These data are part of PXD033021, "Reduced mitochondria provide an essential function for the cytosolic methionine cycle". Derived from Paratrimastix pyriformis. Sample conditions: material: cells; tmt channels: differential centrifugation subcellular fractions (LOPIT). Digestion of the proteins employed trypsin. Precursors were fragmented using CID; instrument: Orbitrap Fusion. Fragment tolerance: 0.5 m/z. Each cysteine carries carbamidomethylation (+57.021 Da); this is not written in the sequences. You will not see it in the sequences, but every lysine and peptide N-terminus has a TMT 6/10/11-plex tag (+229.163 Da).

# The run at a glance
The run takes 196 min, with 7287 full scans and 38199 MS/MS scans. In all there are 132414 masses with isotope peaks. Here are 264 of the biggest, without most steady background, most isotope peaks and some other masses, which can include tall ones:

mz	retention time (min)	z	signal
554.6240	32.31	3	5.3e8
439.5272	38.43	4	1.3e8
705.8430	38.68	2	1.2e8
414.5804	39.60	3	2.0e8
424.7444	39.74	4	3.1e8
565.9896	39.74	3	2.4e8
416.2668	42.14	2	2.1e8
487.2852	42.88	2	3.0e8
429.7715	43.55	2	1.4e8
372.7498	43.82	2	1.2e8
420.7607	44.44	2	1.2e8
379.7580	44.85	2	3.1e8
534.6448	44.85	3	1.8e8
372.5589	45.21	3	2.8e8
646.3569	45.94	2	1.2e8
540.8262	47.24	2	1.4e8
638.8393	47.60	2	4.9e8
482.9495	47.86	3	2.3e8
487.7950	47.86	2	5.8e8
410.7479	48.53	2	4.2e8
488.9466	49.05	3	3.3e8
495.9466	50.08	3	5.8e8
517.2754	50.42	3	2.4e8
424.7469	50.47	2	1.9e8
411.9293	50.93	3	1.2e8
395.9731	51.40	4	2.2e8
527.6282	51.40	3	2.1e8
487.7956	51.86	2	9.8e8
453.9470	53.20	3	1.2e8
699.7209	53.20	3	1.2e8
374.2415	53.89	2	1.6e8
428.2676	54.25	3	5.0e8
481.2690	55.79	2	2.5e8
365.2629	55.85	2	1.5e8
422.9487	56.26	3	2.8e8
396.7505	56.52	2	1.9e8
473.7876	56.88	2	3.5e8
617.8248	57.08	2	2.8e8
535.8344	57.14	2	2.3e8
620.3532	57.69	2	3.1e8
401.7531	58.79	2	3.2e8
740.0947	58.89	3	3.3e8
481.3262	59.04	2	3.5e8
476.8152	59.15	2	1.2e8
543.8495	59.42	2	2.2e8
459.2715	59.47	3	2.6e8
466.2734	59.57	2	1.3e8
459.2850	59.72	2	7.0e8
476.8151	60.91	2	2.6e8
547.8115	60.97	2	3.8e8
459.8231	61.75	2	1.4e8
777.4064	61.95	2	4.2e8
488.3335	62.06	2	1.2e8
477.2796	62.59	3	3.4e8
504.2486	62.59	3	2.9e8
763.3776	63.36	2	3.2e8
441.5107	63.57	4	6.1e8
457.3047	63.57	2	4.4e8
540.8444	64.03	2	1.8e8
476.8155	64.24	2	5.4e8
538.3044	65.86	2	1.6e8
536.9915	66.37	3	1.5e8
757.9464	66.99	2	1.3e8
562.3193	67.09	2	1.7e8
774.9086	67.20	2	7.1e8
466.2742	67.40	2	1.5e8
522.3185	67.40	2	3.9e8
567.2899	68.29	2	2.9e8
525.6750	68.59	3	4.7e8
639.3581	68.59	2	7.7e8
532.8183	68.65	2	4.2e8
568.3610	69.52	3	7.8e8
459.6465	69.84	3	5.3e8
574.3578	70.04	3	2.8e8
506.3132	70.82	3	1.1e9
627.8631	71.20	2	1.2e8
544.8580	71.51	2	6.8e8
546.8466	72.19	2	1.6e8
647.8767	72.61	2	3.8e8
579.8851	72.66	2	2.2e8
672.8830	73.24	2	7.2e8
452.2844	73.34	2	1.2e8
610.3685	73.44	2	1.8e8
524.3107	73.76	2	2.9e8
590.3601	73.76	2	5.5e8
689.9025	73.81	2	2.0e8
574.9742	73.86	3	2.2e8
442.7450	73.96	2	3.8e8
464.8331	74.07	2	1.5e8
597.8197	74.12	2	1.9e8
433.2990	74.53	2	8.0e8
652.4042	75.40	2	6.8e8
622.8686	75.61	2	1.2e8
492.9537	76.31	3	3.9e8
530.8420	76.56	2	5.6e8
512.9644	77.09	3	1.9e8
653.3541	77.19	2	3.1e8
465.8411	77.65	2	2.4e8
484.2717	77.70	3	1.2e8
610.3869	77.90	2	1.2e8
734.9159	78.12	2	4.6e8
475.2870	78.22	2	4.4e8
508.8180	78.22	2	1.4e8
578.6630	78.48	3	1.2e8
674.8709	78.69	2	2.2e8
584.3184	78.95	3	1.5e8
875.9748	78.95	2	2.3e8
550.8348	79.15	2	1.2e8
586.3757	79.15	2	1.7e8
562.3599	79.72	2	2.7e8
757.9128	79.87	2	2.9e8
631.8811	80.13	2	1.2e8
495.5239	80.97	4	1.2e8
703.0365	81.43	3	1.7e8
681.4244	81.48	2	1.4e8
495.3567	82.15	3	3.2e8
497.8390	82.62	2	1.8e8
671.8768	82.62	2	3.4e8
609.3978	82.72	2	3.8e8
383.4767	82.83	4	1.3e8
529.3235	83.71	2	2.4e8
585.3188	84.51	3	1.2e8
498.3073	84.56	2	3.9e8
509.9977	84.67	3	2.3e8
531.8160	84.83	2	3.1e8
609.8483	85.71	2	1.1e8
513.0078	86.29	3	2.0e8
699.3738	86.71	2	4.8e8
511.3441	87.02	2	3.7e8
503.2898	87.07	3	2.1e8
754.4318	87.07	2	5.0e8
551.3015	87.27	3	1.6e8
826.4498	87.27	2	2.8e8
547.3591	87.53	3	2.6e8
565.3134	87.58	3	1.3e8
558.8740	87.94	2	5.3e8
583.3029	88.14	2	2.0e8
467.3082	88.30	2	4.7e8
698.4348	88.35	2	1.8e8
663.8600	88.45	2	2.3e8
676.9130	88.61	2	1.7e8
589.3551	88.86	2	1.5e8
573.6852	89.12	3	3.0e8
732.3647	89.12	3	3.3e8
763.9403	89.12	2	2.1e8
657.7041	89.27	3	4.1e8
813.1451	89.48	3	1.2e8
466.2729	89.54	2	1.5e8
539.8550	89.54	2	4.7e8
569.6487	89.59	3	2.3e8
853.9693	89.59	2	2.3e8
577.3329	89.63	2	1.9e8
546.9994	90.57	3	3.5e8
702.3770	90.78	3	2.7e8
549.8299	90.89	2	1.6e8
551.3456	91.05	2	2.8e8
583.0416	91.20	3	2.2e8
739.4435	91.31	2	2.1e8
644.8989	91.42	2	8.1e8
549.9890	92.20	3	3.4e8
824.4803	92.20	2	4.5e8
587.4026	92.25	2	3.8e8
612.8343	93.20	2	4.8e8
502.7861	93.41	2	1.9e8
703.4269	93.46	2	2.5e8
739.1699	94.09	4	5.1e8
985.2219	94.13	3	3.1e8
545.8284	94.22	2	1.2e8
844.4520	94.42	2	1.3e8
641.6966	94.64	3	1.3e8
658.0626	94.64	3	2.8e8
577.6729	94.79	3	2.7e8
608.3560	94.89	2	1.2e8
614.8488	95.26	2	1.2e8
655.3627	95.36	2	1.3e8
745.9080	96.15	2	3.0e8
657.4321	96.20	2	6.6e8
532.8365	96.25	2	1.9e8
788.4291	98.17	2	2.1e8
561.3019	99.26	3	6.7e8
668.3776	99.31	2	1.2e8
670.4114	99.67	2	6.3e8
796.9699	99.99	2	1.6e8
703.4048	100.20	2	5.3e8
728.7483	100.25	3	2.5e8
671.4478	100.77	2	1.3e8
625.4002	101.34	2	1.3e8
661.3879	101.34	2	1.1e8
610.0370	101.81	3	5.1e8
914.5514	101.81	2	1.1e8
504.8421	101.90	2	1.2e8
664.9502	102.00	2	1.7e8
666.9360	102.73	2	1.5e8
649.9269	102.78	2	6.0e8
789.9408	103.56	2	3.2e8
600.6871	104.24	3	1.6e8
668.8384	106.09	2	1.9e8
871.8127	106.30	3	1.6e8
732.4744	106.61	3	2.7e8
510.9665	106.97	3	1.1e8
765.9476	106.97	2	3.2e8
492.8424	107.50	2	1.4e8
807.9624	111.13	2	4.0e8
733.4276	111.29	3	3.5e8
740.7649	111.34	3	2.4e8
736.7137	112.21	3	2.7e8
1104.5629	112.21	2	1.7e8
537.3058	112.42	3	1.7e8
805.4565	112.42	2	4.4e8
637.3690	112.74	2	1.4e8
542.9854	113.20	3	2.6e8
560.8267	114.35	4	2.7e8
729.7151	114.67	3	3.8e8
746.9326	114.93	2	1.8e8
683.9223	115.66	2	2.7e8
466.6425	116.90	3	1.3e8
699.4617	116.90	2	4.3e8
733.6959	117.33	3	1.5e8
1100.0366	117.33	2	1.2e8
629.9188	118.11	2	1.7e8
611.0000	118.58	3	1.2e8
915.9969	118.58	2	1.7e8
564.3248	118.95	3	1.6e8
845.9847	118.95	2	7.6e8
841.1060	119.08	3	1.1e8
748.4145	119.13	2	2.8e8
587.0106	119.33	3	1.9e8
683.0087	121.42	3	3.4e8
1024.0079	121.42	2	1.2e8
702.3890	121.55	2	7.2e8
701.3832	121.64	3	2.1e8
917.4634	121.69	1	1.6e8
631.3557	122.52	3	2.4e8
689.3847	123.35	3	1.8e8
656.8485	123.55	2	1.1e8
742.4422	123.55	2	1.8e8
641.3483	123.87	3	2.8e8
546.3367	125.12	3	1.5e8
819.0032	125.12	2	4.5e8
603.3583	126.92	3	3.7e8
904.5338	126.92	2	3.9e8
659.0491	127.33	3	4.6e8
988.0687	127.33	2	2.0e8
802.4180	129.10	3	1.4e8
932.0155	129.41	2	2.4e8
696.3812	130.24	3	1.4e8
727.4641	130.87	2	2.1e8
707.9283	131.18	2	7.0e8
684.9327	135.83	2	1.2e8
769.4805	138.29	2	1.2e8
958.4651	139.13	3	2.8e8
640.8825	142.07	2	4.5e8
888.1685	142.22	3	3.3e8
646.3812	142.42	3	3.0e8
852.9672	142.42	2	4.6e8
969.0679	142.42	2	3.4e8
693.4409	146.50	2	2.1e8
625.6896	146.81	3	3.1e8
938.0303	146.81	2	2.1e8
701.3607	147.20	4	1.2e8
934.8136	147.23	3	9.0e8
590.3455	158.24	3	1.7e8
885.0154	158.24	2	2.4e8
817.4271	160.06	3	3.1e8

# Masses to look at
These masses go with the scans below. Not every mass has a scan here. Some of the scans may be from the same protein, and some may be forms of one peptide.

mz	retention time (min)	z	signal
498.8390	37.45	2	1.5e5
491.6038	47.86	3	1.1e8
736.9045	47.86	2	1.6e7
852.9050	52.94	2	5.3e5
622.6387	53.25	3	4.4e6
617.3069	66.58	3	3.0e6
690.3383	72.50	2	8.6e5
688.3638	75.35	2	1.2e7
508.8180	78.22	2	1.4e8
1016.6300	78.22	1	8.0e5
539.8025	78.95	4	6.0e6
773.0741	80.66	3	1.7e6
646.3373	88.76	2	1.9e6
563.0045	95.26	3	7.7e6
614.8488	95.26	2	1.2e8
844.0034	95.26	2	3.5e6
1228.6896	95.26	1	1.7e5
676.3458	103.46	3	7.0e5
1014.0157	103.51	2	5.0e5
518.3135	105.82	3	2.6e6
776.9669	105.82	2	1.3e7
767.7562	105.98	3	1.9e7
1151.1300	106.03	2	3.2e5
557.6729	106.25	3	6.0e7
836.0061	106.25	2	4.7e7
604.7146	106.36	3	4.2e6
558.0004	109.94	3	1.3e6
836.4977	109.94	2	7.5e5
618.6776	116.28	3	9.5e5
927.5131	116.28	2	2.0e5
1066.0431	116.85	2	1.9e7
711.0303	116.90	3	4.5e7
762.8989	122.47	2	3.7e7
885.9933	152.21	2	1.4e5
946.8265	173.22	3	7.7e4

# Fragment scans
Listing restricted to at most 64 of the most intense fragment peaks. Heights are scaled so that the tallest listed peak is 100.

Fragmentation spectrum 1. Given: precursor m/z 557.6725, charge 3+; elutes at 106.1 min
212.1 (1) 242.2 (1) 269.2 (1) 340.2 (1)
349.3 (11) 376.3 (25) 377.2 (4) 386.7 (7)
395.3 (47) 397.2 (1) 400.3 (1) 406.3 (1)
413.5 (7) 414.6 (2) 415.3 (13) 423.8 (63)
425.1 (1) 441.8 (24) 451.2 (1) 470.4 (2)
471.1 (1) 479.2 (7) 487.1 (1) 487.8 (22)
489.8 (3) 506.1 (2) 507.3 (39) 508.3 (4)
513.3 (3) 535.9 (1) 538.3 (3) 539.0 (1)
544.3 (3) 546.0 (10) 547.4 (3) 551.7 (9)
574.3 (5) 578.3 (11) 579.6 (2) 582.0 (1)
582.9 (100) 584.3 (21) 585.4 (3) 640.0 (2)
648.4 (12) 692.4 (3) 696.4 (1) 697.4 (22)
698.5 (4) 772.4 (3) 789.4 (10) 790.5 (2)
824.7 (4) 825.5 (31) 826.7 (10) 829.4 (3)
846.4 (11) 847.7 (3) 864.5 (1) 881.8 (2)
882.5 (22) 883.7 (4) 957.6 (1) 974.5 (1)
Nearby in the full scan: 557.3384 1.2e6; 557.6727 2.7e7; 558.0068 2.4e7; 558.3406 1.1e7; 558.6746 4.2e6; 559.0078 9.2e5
Assigned peaks: 349.3 b5 2+; 376.3 y1; 377.2 y1 M+1; 395.3 y5 2+; 413.5 b6 2+; 423.8 y6 2+; 441.8 b7 2+; 487.8 y7 2+; 507.3 y2; 508.3 y2 M+1; 513.3 b3; 538.3 b9-H2O 2+; 544.3 y8 2+; 547.4 b9 2+; 551.7 precursor-H2O 3+; 578.3 y3; 582.9 b10 2+; 584.3 b4; 585.4 b4 M+1; 648.4 b11 2+; 692.4 y4; 697.4 b5; 698.5 b5 M+1; 772.4 y5-NH3; 789.4 y5; 790.5 y5 M+1; 825.5 b6; 826.7 b6 M+1; 829.4 y6-NH3; 846.4 y6; 882.5 b7; 883.7 b7 M+1; 974.5 y7
What it could be: {"GLLAIQGPNAMK": 0.99}

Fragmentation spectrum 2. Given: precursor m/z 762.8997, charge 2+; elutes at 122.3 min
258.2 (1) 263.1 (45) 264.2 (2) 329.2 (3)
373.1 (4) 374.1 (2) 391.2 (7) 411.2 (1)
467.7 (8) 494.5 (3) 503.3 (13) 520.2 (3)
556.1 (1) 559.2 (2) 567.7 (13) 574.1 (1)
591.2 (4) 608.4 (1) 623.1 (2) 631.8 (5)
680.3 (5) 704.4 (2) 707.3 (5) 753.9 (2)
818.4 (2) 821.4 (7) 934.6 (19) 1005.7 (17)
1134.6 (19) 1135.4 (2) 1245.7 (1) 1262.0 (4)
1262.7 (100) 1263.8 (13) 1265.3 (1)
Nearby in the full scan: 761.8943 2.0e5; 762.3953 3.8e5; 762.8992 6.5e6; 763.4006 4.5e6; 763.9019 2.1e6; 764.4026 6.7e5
Assigned peaks: 263.1 y2; 373.1 y3-H2O; 391.2 y3; 503.3 y4-NH3; 520.2 y4; 608.4 b3; 704.4 y6; 707.3 b4; 753.9 precursor-H2O 2+; 818.4 y7; 821.4 b5; 934.6 b6; 1005.7 b7; 1134.6 b8; 1245.7 b9-NH3; 1262.7 b9; 1263.8 b9 M+1
What it could be: {"YTNVNLAEQPF": 0.99}

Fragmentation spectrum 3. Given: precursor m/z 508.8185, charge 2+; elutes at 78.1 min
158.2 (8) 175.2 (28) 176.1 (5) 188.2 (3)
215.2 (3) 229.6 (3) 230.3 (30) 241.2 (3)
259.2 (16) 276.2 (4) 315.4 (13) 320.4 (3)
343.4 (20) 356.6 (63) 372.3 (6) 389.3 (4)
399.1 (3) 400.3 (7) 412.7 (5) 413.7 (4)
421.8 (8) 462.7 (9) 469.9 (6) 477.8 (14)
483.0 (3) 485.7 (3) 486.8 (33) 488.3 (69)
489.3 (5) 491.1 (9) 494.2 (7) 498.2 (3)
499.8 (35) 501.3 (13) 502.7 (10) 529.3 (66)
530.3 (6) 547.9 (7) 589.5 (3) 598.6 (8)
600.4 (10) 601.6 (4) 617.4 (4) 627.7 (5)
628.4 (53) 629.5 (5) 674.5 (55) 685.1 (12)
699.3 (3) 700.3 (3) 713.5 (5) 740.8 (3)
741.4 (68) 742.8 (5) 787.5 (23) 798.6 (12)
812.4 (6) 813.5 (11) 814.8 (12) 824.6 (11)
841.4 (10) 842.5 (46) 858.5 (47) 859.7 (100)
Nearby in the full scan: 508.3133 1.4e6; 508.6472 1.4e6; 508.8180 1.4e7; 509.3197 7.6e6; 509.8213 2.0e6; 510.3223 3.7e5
Assigned peaks: 158.2 y1-NH3; 175.2 y1; 259.2 y2-NH3; 276.2 y2; 315.4 a1; 343.4 b1; 389.3 y3; 400.3 b2; 488.3 y4; 489.3 y4 M+1; 499.8 precursor-H2O 2+; 501.3 a3; 529.3 b3; 530.3 b3 M+1; 600.4 y5-NH3 or a4; 617.4 y5; 628.4 b4; 629.5 b4 M+1; 674.5 y6; 741.4 b5; 824.6 b6-H2O; 842.5 b6
What it could be: {"LGEVLTR": 0.99}

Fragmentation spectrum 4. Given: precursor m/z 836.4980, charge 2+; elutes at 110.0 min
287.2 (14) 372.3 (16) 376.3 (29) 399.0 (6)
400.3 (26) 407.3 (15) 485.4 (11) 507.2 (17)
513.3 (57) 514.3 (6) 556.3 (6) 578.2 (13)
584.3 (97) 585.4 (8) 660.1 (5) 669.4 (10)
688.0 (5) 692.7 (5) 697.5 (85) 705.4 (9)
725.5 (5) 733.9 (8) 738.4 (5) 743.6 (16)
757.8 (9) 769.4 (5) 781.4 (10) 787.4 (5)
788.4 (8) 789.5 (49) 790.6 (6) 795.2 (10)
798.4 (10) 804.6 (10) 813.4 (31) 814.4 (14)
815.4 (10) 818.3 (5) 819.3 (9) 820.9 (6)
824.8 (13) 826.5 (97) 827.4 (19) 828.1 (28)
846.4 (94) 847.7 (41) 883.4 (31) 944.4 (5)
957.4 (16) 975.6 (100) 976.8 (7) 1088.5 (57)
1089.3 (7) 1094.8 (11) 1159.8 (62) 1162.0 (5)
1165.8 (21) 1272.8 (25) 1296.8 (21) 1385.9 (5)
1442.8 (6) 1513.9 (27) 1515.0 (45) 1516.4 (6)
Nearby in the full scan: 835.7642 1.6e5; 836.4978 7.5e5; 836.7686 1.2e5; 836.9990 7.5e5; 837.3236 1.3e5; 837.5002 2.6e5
Compared with scan 1, this peptide measures about 0.99 Da heavier. The peaks in common include scan 1's b3, b4, b5, y1, y2, y3, y5 and y6.
Assigned peaks: 287.2 b1; 372.3 a2; 376.3 y1; 400.3 b2; 485.4 a3; 507.2 y2; 513.3 b3; 514.3 b3 M+1; 556.3 a4; 578.2 y3; 584.3 b4; 585.4 b4 M+1; 669.4 a5; 697.5 b5; 789.5 y5; 790.6 y5 M+1; 826.5 b6; 846.4 y6; 883.4 b7; 957.4 y7-H2O; 975.6 y7; 1088.5 y8; 1094.8 b9; 1159.8 y9; 1165.8 b10; 1272.8 y10; 1296.8 b11; 1385.9 y11
What it could be: {"GLLAIQ[+0.9840]GPNAMK": 0.99}

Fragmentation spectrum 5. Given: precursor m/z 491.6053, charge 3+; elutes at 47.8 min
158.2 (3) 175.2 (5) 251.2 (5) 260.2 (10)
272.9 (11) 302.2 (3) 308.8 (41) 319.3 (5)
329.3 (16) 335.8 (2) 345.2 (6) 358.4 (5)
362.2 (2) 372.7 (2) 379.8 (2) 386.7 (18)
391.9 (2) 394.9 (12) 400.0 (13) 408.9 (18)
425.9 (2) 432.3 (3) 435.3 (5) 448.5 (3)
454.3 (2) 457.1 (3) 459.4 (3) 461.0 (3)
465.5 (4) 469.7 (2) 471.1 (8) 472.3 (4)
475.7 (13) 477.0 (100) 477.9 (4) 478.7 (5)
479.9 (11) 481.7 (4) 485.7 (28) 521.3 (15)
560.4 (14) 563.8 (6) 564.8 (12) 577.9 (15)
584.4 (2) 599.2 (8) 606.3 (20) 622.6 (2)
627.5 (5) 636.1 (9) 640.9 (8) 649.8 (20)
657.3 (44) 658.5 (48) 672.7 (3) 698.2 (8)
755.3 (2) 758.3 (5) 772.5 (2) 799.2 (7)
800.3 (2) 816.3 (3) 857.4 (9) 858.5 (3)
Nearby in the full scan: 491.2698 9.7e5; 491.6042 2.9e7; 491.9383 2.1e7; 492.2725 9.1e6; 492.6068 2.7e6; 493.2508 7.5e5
Assigned peaks: 175.2 y1; 308.8 b3 2+; 319.3 y3; 329.3 y7 2+; 345.2 b1; 379.8 y8 2+; 408.9 b5 2+; 432.3 y4; 485.7 precursor-H2O 3+; 521.3 b8 2+; 560.4 y6; 564.8 y11 2+; 577.9 b9 2+; 599.2 b3-NH3; 606.3 b10 2+; 640.9 b11-H2O 2+; 649.8 b11 2+; 657.3 y7; 758.3 y8; 816.3 b5; 857.4 y9; 858.5 y9 M+1
What it could be: {"DRDVTPAGLGSR": 0.99}

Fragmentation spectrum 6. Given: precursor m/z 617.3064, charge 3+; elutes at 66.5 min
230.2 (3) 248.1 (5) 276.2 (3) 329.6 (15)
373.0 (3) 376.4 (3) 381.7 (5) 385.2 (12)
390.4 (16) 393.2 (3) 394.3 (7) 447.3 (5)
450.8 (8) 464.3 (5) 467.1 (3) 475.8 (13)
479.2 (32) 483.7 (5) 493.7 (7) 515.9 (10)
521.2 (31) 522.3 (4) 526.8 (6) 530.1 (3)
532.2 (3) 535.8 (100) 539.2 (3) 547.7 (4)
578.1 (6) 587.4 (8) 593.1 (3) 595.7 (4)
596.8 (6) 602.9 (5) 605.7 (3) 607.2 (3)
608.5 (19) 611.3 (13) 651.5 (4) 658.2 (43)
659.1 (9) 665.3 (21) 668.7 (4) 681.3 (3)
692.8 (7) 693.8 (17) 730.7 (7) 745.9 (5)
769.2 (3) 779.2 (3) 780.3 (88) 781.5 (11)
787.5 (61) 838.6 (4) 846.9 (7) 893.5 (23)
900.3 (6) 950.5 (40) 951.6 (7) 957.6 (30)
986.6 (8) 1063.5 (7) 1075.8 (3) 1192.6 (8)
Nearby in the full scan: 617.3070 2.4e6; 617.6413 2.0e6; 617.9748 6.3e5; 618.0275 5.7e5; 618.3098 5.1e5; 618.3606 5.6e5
Assigned peaks: 276.2 y2; 329.6 y5 2+; 393.2 b1; 394.3 y6 2+; 450.8 y7 2+; 464.3 b2; 475.8 b7 2+; 479.2 y8 2+; 521.2 y4; 522.3 y4 M+1; 532.2 b8 2+; 535.8 y9 2+; 596.8 b9 2+; 611.3 precursor-H2O 3+; 658.2 y5; 659.1 y5 M+1; 665.3 b4 or b10 2+; 693.8 y12 2+; 780.3 b5; 781.5 b5 M+1; 787.5 y6; 838.6 b13 2+; 893.5 b6; 950.5 b7; 951.6 b7 M+1; 957.6 y8; 1063.5 b8; 1192.6 b9
What it could be: {"YANSDIGIEHMNTR": 0.99}

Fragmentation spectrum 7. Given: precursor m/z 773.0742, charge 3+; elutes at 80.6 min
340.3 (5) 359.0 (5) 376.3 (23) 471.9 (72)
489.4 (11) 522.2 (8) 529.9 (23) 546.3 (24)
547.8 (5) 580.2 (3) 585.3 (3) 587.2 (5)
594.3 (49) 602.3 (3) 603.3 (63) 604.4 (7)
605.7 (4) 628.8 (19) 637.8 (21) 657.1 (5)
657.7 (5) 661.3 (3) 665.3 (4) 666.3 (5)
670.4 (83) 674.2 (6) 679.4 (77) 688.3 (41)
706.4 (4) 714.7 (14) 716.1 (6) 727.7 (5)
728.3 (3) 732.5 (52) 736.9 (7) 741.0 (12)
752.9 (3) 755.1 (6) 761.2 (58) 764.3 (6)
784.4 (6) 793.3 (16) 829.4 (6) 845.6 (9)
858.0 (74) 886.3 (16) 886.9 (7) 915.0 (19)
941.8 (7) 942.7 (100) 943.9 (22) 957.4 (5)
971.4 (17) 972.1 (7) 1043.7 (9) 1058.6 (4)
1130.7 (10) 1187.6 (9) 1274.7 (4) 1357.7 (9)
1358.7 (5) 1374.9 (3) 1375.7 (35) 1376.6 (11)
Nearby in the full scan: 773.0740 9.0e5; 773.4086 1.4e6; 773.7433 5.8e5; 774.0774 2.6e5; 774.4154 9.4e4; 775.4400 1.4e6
Assigned peaks: 376.3 y1; 471.9 y7 2+; 489.4 y2; 522.2 y8 2+; 529.9 b7 2+; 546.3 y3; 587.2 b3; 594.3 b8 2+; 603.3 y4; 604.4 y4 M+1; 628.8 b9-H2O 2+; 637.8 b9 2+; 688.3 b10 2+ or y11 2+; 732.5 y5; 736.9 b11 2+; 784.4 b12-H2O 2+; 793.3 b12 2+ or y13-NH3 2+; 829.4 b5; 845.6 y6; 858.0 b13 2+; 886.3 b14 2+; 915.0 b15 2+; 942.7 y7; 943.9 y7 M+1; 971.4 b16 2+; 1043.7 y8; 1058.6 b7; 1130.7 y9; 1187.6 b8; 1274.7 b9; 1357.7 b10-H2O or y11-NH3; 1374.9 y11; 1375.7 b10; 1376.6 b10 M+1
What it could be: {"YGHEINDESTPIEGGLK": 0.99}

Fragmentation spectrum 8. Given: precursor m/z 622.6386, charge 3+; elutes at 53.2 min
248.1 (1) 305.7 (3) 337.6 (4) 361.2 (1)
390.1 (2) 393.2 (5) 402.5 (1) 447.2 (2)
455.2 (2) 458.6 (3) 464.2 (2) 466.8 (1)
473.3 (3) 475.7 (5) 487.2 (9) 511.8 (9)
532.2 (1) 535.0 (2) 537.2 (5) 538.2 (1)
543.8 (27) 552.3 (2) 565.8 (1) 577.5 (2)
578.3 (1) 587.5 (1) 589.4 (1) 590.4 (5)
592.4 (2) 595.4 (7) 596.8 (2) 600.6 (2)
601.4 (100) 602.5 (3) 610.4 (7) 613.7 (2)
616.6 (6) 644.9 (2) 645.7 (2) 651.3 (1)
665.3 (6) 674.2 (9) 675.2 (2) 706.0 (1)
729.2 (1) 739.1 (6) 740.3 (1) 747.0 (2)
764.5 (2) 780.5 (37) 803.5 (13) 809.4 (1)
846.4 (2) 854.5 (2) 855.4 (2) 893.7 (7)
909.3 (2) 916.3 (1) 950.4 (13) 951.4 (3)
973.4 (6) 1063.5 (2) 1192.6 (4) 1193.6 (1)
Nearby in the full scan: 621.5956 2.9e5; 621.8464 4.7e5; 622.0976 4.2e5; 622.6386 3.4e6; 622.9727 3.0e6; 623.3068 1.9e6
Compared with scan 6, this peptide measures about 16.00 Da heavier. Shared peaks include scan 6's b1, b5, b7, b7 2+, b8 and b9. Shifted by that mass, divided by the ion's charge: that scan's y4 to 537.2, y5 to 674.2, y5 2+ to 337.6, y6 to 803.5, y7 2+ to 458.6.
Assigned peaks: 337.6 y5 2+; 390.1 y3; 393.2 b1; 458.6 y7 2+; 475.7 b7 2+; 487.2 y8 2+; 537.2 y4; 538.2 y4 M+1; 543.8 y9 2+; 601.4 y10 2+; 616.6 precursor-H2O 3+; 674.2 y5; 675.2 y5 M+1; 739.1 b11 2+; 780.5 b5; 803.5 y6; 950.4 b7; 951.4 b7 M+1; 973.4 y8; 1063.5 b8; 1192.6 b9; 1193.6 b9 M+1
What it could be: {"YANSDIGIEHM[+15.9949]NTR": 0.99}

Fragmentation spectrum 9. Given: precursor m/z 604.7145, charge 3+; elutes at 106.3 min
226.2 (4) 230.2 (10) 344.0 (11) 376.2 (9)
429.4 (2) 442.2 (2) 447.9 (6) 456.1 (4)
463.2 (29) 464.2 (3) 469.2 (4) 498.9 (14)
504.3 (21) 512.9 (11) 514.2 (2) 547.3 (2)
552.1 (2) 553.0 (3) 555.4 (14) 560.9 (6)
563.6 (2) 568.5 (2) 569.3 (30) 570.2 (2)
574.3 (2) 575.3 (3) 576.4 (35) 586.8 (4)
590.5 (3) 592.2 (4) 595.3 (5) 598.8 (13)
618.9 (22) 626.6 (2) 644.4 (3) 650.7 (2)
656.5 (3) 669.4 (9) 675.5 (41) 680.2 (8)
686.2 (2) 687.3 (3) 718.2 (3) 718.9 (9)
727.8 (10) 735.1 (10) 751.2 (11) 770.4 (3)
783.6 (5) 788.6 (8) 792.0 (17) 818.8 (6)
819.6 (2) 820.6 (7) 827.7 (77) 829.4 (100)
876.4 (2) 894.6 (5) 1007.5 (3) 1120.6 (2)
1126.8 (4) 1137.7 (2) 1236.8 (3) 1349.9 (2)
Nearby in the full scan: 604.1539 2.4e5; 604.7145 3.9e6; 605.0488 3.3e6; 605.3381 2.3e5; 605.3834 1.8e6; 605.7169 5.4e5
Assigned peaks: 344.0 b3 2+ or b1; 376.2 y1; 456.1 b5 2+; 463.2 y2; 464.2 y2 M+1; 512.9 b6 2+; 569.3 b7 2+; 576.4 y3; 598.8 precursor-H2O 3+; 618.9 b8 2+; 669.4 b3-NH3; 675.5 y4; 686.2 b3; 718.9 b10 2+; 735.1 y10 2+; 783.6 b4; 788.6 y5; 1007.5 b6-NH3; 1126.8 y8; 1137.7 b7; 1236.8 b8; 1349.9 b9
What it could be: {"NWRPQLLVLSK": 0.99}

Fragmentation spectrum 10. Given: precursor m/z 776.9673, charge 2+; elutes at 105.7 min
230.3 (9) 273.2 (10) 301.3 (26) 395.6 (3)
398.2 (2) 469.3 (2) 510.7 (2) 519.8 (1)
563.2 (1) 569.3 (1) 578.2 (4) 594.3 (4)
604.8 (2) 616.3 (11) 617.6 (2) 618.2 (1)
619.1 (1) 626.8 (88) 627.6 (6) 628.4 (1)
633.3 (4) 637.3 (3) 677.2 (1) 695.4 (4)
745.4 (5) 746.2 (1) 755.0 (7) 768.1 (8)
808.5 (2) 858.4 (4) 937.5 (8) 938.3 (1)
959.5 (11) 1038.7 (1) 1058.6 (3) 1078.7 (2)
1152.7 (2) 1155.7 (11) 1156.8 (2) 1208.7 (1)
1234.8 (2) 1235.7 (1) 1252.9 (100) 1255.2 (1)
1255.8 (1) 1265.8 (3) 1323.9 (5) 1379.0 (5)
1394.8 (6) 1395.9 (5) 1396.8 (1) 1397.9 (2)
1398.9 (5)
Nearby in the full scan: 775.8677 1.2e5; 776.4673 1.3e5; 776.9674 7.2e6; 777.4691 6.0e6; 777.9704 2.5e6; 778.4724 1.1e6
Assigned peaks: 273.2 a1; 301.3 b1; 578.2 y10 2+; 594.3 b4; 616.3 y5; 626.8 y11 2+; 695.4 b5; 745.4 y6; 746.2 y6 M+1; 768.1 precursor-H2O 2+; 808.5 b6; 858.4 y7; 937.5 b7; 959.5 y8; 1058.6 y9; 1155.7 y10; 1156.8 y10 M+1; 1252.9 y11; 1265.8 b10; 1379.0 b11
What it could be: {"APPVTLETNLIR": 0.99}

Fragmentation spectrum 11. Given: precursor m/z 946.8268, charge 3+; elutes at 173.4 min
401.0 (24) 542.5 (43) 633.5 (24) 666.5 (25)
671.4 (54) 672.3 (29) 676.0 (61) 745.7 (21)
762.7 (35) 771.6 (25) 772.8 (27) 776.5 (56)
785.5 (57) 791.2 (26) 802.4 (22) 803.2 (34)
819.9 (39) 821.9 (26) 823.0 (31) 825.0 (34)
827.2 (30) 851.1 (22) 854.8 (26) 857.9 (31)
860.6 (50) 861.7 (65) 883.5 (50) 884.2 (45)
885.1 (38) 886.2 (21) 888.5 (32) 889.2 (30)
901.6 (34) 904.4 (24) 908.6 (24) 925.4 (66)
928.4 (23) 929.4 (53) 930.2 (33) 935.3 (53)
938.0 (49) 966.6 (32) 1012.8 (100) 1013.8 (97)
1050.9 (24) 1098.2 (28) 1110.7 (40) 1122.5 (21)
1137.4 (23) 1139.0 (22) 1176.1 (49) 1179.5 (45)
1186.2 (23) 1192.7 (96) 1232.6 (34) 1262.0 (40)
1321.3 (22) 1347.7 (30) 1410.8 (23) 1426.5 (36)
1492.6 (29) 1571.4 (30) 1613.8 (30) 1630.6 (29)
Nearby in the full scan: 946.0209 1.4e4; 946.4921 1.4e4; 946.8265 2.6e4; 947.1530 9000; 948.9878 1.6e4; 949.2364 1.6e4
Assigned peaks: none
What it could be: no reliable match

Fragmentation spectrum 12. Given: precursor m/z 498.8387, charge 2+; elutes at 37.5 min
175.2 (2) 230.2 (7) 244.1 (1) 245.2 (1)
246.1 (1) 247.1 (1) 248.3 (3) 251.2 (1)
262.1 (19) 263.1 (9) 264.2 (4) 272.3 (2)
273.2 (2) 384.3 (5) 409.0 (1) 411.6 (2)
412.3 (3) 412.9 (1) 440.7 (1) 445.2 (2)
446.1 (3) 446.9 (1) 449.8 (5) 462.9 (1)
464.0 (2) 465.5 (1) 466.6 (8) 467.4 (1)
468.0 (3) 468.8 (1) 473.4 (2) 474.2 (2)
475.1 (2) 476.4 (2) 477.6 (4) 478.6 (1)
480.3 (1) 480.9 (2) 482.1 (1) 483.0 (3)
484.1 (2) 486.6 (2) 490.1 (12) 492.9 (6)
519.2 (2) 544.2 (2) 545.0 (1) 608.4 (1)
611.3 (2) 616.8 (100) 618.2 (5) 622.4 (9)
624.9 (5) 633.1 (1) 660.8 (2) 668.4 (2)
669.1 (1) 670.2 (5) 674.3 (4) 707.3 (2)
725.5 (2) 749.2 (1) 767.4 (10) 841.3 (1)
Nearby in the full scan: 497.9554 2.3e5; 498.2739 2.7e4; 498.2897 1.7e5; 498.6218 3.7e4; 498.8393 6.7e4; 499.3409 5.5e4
Assigned peaks: none
What it could be: none found

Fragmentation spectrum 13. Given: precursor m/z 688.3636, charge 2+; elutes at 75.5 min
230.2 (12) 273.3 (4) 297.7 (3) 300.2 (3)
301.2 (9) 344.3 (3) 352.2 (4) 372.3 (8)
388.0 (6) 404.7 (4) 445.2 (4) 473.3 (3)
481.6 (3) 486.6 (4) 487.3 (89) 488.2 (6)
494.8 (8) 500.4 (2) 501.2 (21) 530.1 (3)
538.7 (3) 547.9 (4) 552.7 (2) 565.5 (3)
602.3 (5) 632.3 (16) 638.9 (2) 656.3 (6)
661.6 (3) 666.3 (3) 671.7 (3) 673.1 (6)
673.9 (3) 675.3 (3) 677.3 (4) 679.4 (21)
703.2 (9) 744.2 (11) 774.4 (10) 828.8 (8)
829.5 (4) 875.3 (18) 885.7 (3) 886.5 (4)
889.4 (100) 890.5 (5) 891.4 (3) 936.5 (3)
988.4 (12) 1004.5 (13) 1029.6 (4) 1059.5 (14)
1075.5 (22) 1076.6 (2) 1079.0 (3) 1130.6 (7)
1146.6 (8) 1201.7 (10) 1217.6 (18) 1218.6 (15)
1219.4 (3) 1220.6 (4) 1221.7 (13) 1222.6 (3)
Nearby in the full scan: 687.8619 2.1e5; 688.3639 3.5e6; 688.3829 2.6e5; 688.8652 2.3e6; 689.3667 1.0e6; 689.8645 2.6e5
Assigned peaks: 273.3 a1; 300.2 y3-NH3; 301.2 b1; 344.3 a2; 372.3 b2; 473.3 a3; 487.3 y5; 488.2 y5 M+1; 501.2 b3; 602.3 y6; 632.3 b4; 656.3 y7-NH3; 675.3 a5; 679.4 precursor-H2O 2+; 703.2 b5; 744.2 y8; 774.4 b6; 875.3 y9; 889.4 b7; 890.5 b7 M+1; 988.4 b8; 1004.5 y10; 1059.5 b9; 1075.5 y11; 1076.6 y11 M+1; 1130.6 b10; 1201.7 b11
What it could be: {"AAEMAADVAAAR": 0.99}

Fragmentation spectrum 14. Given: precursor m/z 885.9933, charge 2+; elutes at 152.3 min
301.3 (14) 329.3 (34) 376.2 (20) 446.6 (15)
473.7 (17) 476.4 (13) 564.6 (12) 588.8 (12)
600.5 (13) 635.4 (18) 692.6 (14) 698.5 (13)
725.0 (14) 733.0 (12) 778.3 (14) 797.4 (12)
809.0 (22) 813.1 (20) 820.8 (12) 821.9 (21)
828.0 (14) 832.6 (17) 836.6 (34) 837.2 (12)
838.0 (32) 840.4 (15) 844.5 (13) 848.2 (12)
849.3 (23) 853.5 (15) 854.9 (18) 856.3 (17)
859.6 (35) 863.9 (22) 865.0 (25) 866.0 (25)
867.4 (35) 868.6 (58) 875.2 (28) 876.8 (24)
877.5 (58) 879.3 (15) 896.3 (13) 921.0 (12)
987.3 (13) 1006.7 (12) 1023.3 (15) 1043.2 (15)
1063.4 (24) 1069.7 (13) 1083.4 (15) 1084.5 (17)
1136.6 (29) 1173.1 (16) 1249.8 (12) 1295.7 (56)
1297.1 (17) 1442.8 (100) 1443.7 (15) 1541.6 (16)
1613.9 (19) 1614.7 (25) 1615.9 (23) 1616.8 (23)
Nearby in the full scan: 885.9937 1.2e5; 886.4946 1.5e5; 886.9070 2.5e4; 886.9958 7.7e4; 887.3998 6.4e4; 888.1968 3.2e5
Assigned peaks: 301.3 a1; 329.3 b1; 476.4 b2; 635.4 y5; 778.3 b5; 877.5 precursor-H2O 2+; 879.3 y7; 1136.6 b8; 1249.8 b9; 1295.7 y11; 1442.8 y12; 1443.7 y12 M+1
What it could be: {"VFSTNNLMLSFLR": 0.98}

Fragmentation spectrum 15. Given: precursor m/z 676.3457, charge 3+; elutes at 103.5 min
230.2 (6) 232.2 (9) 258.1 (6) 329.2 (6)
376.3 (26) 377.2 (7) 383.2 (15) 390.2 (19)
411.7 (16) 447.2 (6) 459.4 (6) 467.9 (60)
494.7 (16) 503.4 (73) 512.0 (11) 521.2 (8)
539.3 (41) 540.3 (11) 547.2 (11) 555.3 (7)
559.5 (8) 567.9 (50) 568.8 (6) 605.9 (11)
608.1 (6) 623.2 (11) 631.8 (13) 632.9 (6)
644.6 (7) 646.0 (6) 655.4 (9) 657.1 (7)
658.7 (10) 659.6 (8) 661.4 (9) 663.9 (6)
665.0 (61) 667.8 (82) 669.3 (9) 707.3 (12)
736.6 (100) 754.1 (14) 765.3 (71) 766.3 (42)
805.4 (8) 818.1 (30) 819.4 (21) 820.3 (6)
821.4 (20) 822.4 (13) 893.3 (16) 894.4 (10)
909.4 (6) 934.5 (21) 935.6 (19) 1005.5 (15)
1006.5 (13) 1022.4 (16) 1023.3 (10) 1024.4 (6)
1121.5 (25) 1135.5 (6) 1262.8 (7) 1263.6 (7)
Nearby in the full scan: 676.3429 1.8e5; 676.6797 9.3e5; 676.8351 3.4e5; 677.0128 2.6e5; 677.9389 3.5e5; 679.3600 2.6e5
Against scan 2, this peptide measures about 502.23 Da heavier. Shared peaks include scan 2's b4, b5, b6, b7 and b9. Moved by the same mass: that scan's y2 to 765.3 (y6 here), y3 to 893.3 (y7 here), y4 to 1022.4 (y8 here).
Assigned peaks: 383.2 y6 2+; 390.2 y3; 447.2 y7 2+; 467.9 b6 2+; 503.4 b7 2+; 512.0 y8 2+; 521.2 y4; 547.2 y9 2+; 567.9 b8 2+; 631.8 b9 2+; 707.3 b4; 754.1 b11 2+; 765.3 y6; 766.3 y6 M+1; 818.1 y14 2+; 819.4 b12 2+; 821.4 b5; 822.4 b5 M+1; 893.3 y7; 894.4 y7 M+1; 934.5 b6; 1005.5 b7; 1022.4 y8; 1023.3 y8 M+1; 1262.8 b9
What it could be: {"YTNVNLAEQPFMSQR": 0.99}

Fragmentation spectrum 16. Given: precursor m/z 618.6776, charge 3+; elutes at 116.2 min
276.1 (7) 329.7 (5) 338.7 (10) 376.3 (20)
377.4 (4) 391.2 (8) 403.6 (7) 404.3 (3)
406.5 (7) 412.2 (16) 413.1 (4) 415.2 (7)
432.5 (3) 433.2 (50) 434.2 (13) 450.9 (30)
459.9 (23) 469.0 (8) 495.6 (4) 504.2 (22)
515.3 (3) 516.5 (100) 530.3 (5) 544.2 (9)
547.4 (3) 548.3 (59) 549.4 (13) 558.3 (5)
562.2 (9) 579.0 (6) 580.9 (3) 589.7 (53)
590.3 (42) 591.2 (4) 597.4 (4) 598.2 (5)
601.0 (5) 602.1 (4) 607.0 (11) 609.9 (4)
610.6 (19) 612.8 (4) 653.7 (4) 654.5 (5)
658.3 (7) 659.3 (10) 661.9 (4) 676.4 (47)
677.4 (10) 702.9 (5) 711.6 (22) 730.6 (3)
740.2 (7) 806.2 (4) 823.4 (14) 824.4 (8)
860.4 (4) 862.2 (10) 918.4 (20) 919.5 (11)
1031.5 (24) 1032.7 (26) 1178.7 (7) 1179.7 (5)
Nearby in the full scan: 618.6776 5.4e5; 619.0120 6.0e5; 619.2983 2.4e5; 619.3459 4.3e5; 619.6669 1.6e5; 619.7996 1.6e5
Assigned peaks: 338.7 y4 2+; 376.3 y1; 377.4 y1 M+1; 412.2 y5 2+; 433.2 y2; 434.2 y2 M+1; 450.9 b7-H2O 2+; 459.9 b7 2+ or y6-H2O 2+; 469.0 y6 2+; 504.2 y7 2+; 516.5 b8 2+; 548.3 y3; 549.4 y3 M+1; 558.3 b3; 580.9 b9-H2O 2+; 589.7 b9 2+; 658.3 y4-H2O; 659.3 b4; 676.4 y4; 677.4 y4 M+1; 711.6 b11 2+; 823.4 y5; 824.4 y5 M+1; 918.4 b7; 919.5 b7 M+1; 1031.5 b8
What it could be: {"WAATTSALFQDGK": 0.99}

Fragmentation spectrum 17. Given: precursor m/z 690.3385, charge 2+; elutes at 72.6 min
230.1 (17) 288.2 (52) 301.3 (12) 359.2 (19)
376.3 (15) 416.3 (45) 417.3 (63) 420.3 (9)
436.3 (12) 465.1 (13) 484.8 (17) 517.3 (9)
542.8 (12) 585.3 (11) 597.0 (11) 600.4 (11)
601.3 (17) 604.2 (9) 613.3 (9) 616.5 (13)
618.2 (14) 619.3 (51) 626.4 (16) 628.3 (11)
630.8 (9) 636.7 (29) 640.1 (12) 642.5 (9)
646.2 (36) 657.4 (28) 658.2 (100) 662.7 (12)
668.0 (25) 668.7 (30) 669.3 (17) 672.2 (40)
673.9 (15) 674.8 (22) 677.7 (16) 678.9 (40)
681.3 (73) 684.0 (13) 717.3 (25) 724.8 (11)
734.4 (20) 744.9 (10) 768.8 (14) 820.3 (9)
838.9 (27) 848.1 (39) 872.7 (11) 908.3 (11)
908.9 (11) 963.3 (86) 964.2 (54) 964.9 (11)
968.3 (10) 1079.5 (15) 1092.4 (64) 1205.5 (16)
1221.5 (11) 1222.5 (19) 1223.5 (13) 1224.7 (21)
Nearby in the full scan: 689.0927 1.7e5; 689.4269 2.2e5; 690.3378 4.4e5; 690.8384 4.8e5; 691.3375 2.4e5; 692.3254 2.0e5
Assigned peaks: 288.2 y2; 301.3 b1; 416.3 b2; 417.3 y3; 517.3 b3; 618.2 a4; 628.3 b4-H2O; 646.2 b4; 681.3 precursor-H2O 2+; 717.3 b5; 734.4 y6; 963.3 b7; 1079.5 y9; 1092.4 b8; 1205.5 b9
What it could be: {"ADTEAMDELR": 0.99}

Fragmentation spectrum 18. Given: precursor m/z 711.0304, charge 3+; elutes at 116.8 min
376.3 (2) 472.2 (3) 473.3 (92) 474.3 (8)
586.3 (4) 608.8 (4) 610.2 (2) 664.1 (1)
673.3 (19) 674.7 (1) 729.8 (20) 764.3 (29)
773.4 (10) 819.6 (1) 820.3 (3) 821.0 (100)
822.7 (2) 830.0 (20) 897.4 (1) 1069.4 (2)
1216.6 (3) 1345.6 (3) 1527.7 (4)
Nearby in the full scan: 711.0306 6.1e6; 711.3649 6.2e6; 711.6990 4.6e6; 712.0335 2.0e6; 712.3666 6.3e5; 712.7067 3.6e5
Assigned peaks: 376.3 y1; 473.3 y2; 474.3 y2 M+1; 586.3 y3; 610.2 b3; 673.3 y4 or b10 2+; 729.8 b11 2+; 764.3 b12-H2O 2+; 773.4 b12 2+; 821.0 b13-H2O 2+; 830.0 b13 2+; 897.4 b6; 1069.4 b8; 1345.6 b10; 1527.7 b12-H2O
What it could be: {"CGYTGEDGFEISIPK": 0.99}

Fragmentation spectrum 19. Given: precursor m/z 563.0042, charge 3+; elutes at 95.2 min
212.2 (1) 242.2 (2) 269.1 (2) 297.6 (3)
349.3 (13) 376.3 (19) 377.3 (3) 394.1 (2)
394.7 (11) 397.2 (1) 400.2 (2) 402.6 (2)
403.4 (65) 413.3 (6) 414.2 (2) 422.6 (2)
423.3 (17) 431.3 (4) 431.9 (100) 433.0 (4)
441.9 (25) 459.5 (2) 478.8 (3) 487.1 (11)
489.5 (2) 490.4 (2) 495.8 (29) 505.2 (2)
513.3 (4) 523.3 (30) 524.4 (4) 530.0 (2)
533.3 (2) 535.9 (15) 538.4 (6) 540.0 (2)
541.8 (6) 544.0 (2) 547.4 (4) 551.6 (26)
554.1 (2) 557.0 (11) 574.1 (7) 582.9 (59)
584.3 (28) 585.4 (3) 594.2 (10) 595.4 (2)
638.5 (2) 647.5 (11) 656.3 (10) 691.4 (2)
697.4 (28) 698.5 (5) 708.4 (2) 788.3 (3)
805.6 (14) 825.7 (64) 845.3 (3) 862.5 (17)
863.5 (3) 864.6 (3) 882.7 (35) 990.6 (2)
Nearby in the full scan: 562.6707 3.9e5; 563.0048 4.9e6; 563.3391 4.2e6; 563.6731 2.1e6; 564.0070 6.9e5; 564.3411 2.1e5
Against scan 1, the neutral mass is about 16.00 Da heavier. The peaks in common include scan 1's b5 2+, b6, b6 2+, b7, b7 2+, b9 2+, b10 2+ and y1. Shifted by that mass, divided by the ion's charge: scan 1's b11 2+ to 656.3, y2 to 523.3, y3 to 594.2, y4 to 708.4, y5 to 805.6.
Assigned peaks: 297.6 y3 2+; 349.3 b5 2+; 376.3 y1; 377.3 y1 M+1; 400.2 b2; 403.4 y5 2+; 413.3 b6 2+; 431.9 y6 2+; 441.9 b7 2+; 495.8 y7 2+; 513.3 b3; 523.3 y2; 524.4 y2 M+1; 538.4 b9-H2O 2+; 547.4 b9 2+; 557.0 precursor-H2O 3+; 582.9 b10 2+; 584.3 b4; 585.4 b4 M+1; 594.2 y3; 595.4 y3 M+1; 647.5 b11-H2O 2+; 656.3 b11 2+; 697.4 b5; 698.5 b5 M+1; 708.4 y4; 805.6 y5; 825.7 b6; 862.5 y6; 863.5 y6 M+1; 882.7 b7
What it could be: {"GLLAIQGPNAM[+15.9949]K": 0.99}

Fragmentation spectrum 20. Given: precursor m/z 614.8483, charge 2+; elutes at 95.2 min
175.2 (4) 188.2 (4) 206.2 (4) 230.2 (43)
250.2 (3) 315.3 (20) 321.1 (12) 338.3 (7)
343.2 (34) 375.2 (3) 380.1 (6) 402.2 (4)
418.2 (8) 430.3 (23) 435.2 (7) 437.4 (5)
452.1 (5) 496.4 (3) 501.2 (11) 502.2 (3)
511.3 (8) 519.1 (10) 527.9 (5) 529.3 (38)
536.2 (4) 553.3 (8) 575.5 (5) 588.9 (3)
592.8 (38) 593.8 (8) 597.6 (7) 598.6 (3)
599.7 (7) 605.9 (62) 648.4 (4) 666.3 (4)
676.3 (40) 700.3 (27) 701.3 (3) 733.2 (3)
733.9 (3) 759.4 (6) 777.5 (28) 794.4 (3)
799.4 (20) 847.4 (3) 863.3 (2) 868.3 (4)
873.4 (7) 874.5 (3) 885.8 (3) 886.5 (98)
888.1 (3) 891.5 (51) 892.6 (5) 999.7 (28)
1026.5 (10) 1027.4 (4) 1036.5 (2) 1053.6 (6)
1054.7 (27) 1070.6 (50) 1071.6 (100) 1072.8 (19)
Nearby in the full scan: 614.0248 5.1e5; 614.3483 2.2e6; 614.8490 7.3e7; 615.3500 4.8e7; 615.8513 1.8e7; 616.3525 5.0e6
Assigned peaks: 175.2 y1; 315.3 a1; 321.1 y2-NH3; 338.3 y2; 343.2 b1; 402.2 a2; 430.3 b2; 435.2 y3-NH3; 452.1 y3; 501.2 a3; 511.3 b3-H2O; 529.3 b3; 536.2 y4-NH3; 553.3 y4; 605.9 precursor-H2O 2+; 648.4 a4; 676.3 b4; 700.3 y5; 701.3 y5 M+1; 759.4 b5-H2O; 777.5 b5; 799.4 y6; 868.3 y7-H2O; 873.4 b6-H2O; 886.5 y7; 891.5 b6; 892.6 b6 M+1; 1026.5 a7; 1036.5 b7-H2O; 1054.7 b7
What it could be: {"LSVFTNYR": 0.99}

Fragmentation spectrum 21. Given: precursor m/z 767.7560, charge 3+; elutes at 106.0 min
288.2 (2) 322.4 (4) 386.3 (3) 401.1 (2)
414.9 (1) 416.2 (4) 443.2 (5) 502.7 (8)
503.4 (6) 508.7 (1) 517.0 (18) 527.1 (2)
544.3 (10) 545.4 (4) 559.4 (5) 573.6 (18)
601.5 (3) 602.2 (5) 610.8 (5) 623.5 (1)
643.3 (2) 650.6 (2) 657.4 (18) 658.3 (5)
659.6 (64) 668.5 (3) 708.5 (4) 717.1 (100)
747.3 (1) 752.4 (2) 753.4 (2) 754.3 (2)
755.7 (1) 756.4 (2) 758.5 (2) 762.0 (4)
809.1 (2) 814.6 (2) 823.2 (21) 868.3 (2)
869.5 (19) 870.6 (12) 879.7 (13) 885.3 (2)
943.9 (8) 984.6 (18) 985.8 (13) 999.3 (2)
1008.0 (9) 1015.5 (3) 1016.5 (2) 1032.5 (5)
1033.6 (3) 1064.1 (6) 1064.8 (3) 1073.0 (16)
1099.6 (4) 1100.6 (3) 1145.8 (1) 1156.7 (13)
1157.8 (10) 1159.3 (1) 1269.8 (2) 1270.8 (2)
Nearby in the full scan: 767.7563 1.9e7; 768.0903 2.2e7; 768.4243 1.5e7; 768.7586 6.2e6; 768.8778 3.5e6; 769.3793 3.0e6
Assigned peaks: 322.4 b3 2+; 386.3 b1; 416.2 y3; 443.2 b6 2+; 517.0 b7 2+; 544.3 y4; 545.4 y4 M+1; 573.6 b8 2+; 657.4 y5; 658.3 y5 M+1; 659.6 b10 2+; 717.1 b11 2+; 752.4 y6-H2O; 823.2 b13 2+; 869.5 y7; 870.6 y7 M+1; 879.7 b14 2+; 984.6 y8; 985.8 y8 M+1; 1008.0 b16 2+; 1015.5 b7-NH3; 1016.5 b7-NH3 M+1; 1032.5 b7; 1033.6 b7 M+1; 1064.1 b17 2+; 1099.6 y9; 1100.6 y9 M+1; 1156.7 y10; 1157.8 y10 M+1; 1269.8 y11; 1270.8 y11 M+1
What it could be: {"RQEQGGFLGDDVILQQIR": 0.99}

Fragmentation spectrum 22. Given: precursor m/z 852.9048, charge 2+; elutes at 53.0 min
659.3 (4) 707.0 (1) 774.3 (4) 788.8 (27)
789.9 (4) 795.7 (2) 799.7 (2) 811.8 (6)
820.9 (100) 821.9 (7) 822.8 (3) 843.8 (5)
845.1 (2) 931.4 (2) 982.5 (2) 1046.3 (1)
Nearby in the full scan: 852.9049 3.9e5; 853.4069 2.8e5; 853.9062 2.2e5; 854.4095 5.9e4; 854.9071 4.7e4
Assigned peaks: 659.3 b5; 774.3 b6; 843.8 precursor-H2O 2+
What it could be: {"GGISDDM[+15.9949]M[+15.9949]CTK": 0.60}

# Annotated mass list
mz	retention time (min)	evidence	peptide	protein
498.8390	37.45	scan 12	unlabelled	-
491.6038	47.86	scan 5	DRDVTPAGLGSR	Aminomethyltransferase (A0ABQ8U2Y0)
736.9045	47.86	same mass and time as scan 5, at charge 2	DRDVTPAGLGSR	Aminomethyltransferase (A0ABQ8U2Y0)
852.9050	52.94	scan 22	GGISDDM[+15.9949]M[+15.9949]CTK (uncertain)	Aminomethyltransferase (A0ABQ8U2Y0), if the peptide is right
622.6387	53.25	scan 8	YANSDIGIEHM[+15.9949]NTR	Aminomethyltransferase (A0ABQ8U2Y0)
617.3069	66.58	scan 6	YANSDIGIEHMNTR	Aminomethyltransferase (A0ABQ8U2Y0)
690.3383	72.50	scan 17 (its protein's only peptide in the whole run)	ADTEAMDELR	Primary ciliary dyskinesia protein 1 (A0ABQ8UKS9) (rests on one peptide)
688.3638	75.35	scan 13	AAEMAADVAAAR	Cation-chloride cotransporter (A0ABQ8US18)
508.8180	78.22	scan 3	LGEVLTR	Aminomethyltransferase (A0ABQ8U2Y0)
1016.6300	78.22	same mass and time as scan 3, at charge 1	LGEVLTR	Aminomethyltransferase (A0ABQ8U2Y0)
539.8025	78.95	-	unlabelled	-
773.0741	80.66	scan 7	YGHEINDESTPIEGGLK	Aminomethyltransferase (A0ABQ8U2Y0)
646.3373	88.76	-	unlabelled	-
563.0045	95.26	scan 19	GLLAIQGPNAM[+15.9949]K	Aminomethyltransferase (A0ABQ8U2Y0)
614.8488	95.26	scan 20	LSVFTNYR	Aminomethyltransferase (A0ABQ8U2Y0)
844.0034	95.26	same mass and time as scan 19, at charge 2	GLLAIQGPNAM[+15.9949]K	Aminomethyltransferase (A0ABQ8U2Y0)
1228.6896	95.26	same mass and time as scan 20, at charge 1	LSVFTNYR	Aminomethyltransferase (A0ABQ8U2Y0)
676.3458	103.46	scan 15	YTNVNLAEQPFMSQR	Aminomethyltransferase (A0ABQ8U2Y0)
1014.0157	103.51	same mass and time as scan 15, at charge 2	YTNVNLAEQPFMSQR	Aminomethyltransferase (A0ABQ8U2Y0)
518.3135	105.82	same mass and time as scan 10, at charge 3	APPVTLETNLIR	Cation-chloride cotransporter (A0ABQ8US18)
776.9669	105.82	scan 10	APPVTLETNLIR	Cation-chloride cotransporter (A0ABQ8US18)
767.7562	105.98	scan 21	RQEQGGFLGDDVILQQIR	Aminomethyltransferase (A0ABQ8U2Y0)
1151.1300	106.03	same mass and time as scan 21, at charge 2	RQEQGGFLGDDVILQQIR	Aminomethyltransferase (A0ABQ8U2Y0)
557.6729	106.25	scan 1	GLLAIQGPNAMK	Aminomethyltransferase (A0ABQ8U2Y0)
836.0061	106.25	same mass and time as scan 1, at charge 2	GLLAIQGPNAMK	Aminomethyltransferase (A0ABQ8U2Y0)
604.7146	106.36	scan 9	NWRPQLLVLSK	Cation-chloride cotransporter (A0ABQ8US18)
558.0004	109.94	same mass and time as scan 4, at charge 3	GLLAIQ[+0.9840]GPNAMK	Aminomethyltransferase (A0ABQ8U2Y0)
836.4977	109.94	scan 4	GLLAIQ[+0.9840]GPNAMK	Aminomethyltransferase (A0ABQ8U2Y0)
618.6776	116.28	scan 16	WAATTSALFQDGK	Cation-chloride cotransporter (A0ABQ8US18)
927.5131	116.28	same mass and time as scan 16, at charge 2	WAATTSALFQDGK	Cation-chloride cotransporter (A0ABQ8US18)
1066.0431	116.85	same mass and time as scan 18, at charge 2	CGYTGEDGFEISIPK	Aminomethyltransferase (A0ABQ8U2Y0)
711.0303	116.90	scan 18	CGYTGEDGFEISIPK	Aminomethyltransferase (A0ABQ8U2Y0)
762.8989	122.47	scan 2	YTNVNLAEQPF	Aminomethyltransferase (A0ABQ8U2Y0)
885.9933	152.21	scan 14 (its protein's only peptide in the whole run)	VFSTNNLMLSFLR	Autophagy-related protein 18d (A0ABQ8U8H3) (rests on one peptide)
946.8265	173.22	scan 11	unlabelled	-

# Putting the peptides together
- Scans 1, 2, 3, 4, 5, 6, 7, 8, 15, 18, 19, 20 and 21: 10 peptides of Aminomethyltransferase (PAPYR_11848, A0ABQ8U2Y0). These scans cover residues 100-113, 156-163, 219-230, 235-249, 263-277, 283-301, 313-329 and 336-353 of its 459 residues. Scan 22 may belong here too.
- Scans 9, 10, 13 and 16: 4 peptides of Cation-chloride cotransporter (PAPYR_3333, A0ABQ8US18). These scans cover residues 20-32, 491-501, 606-617 and 949-960 of its 1192 residues.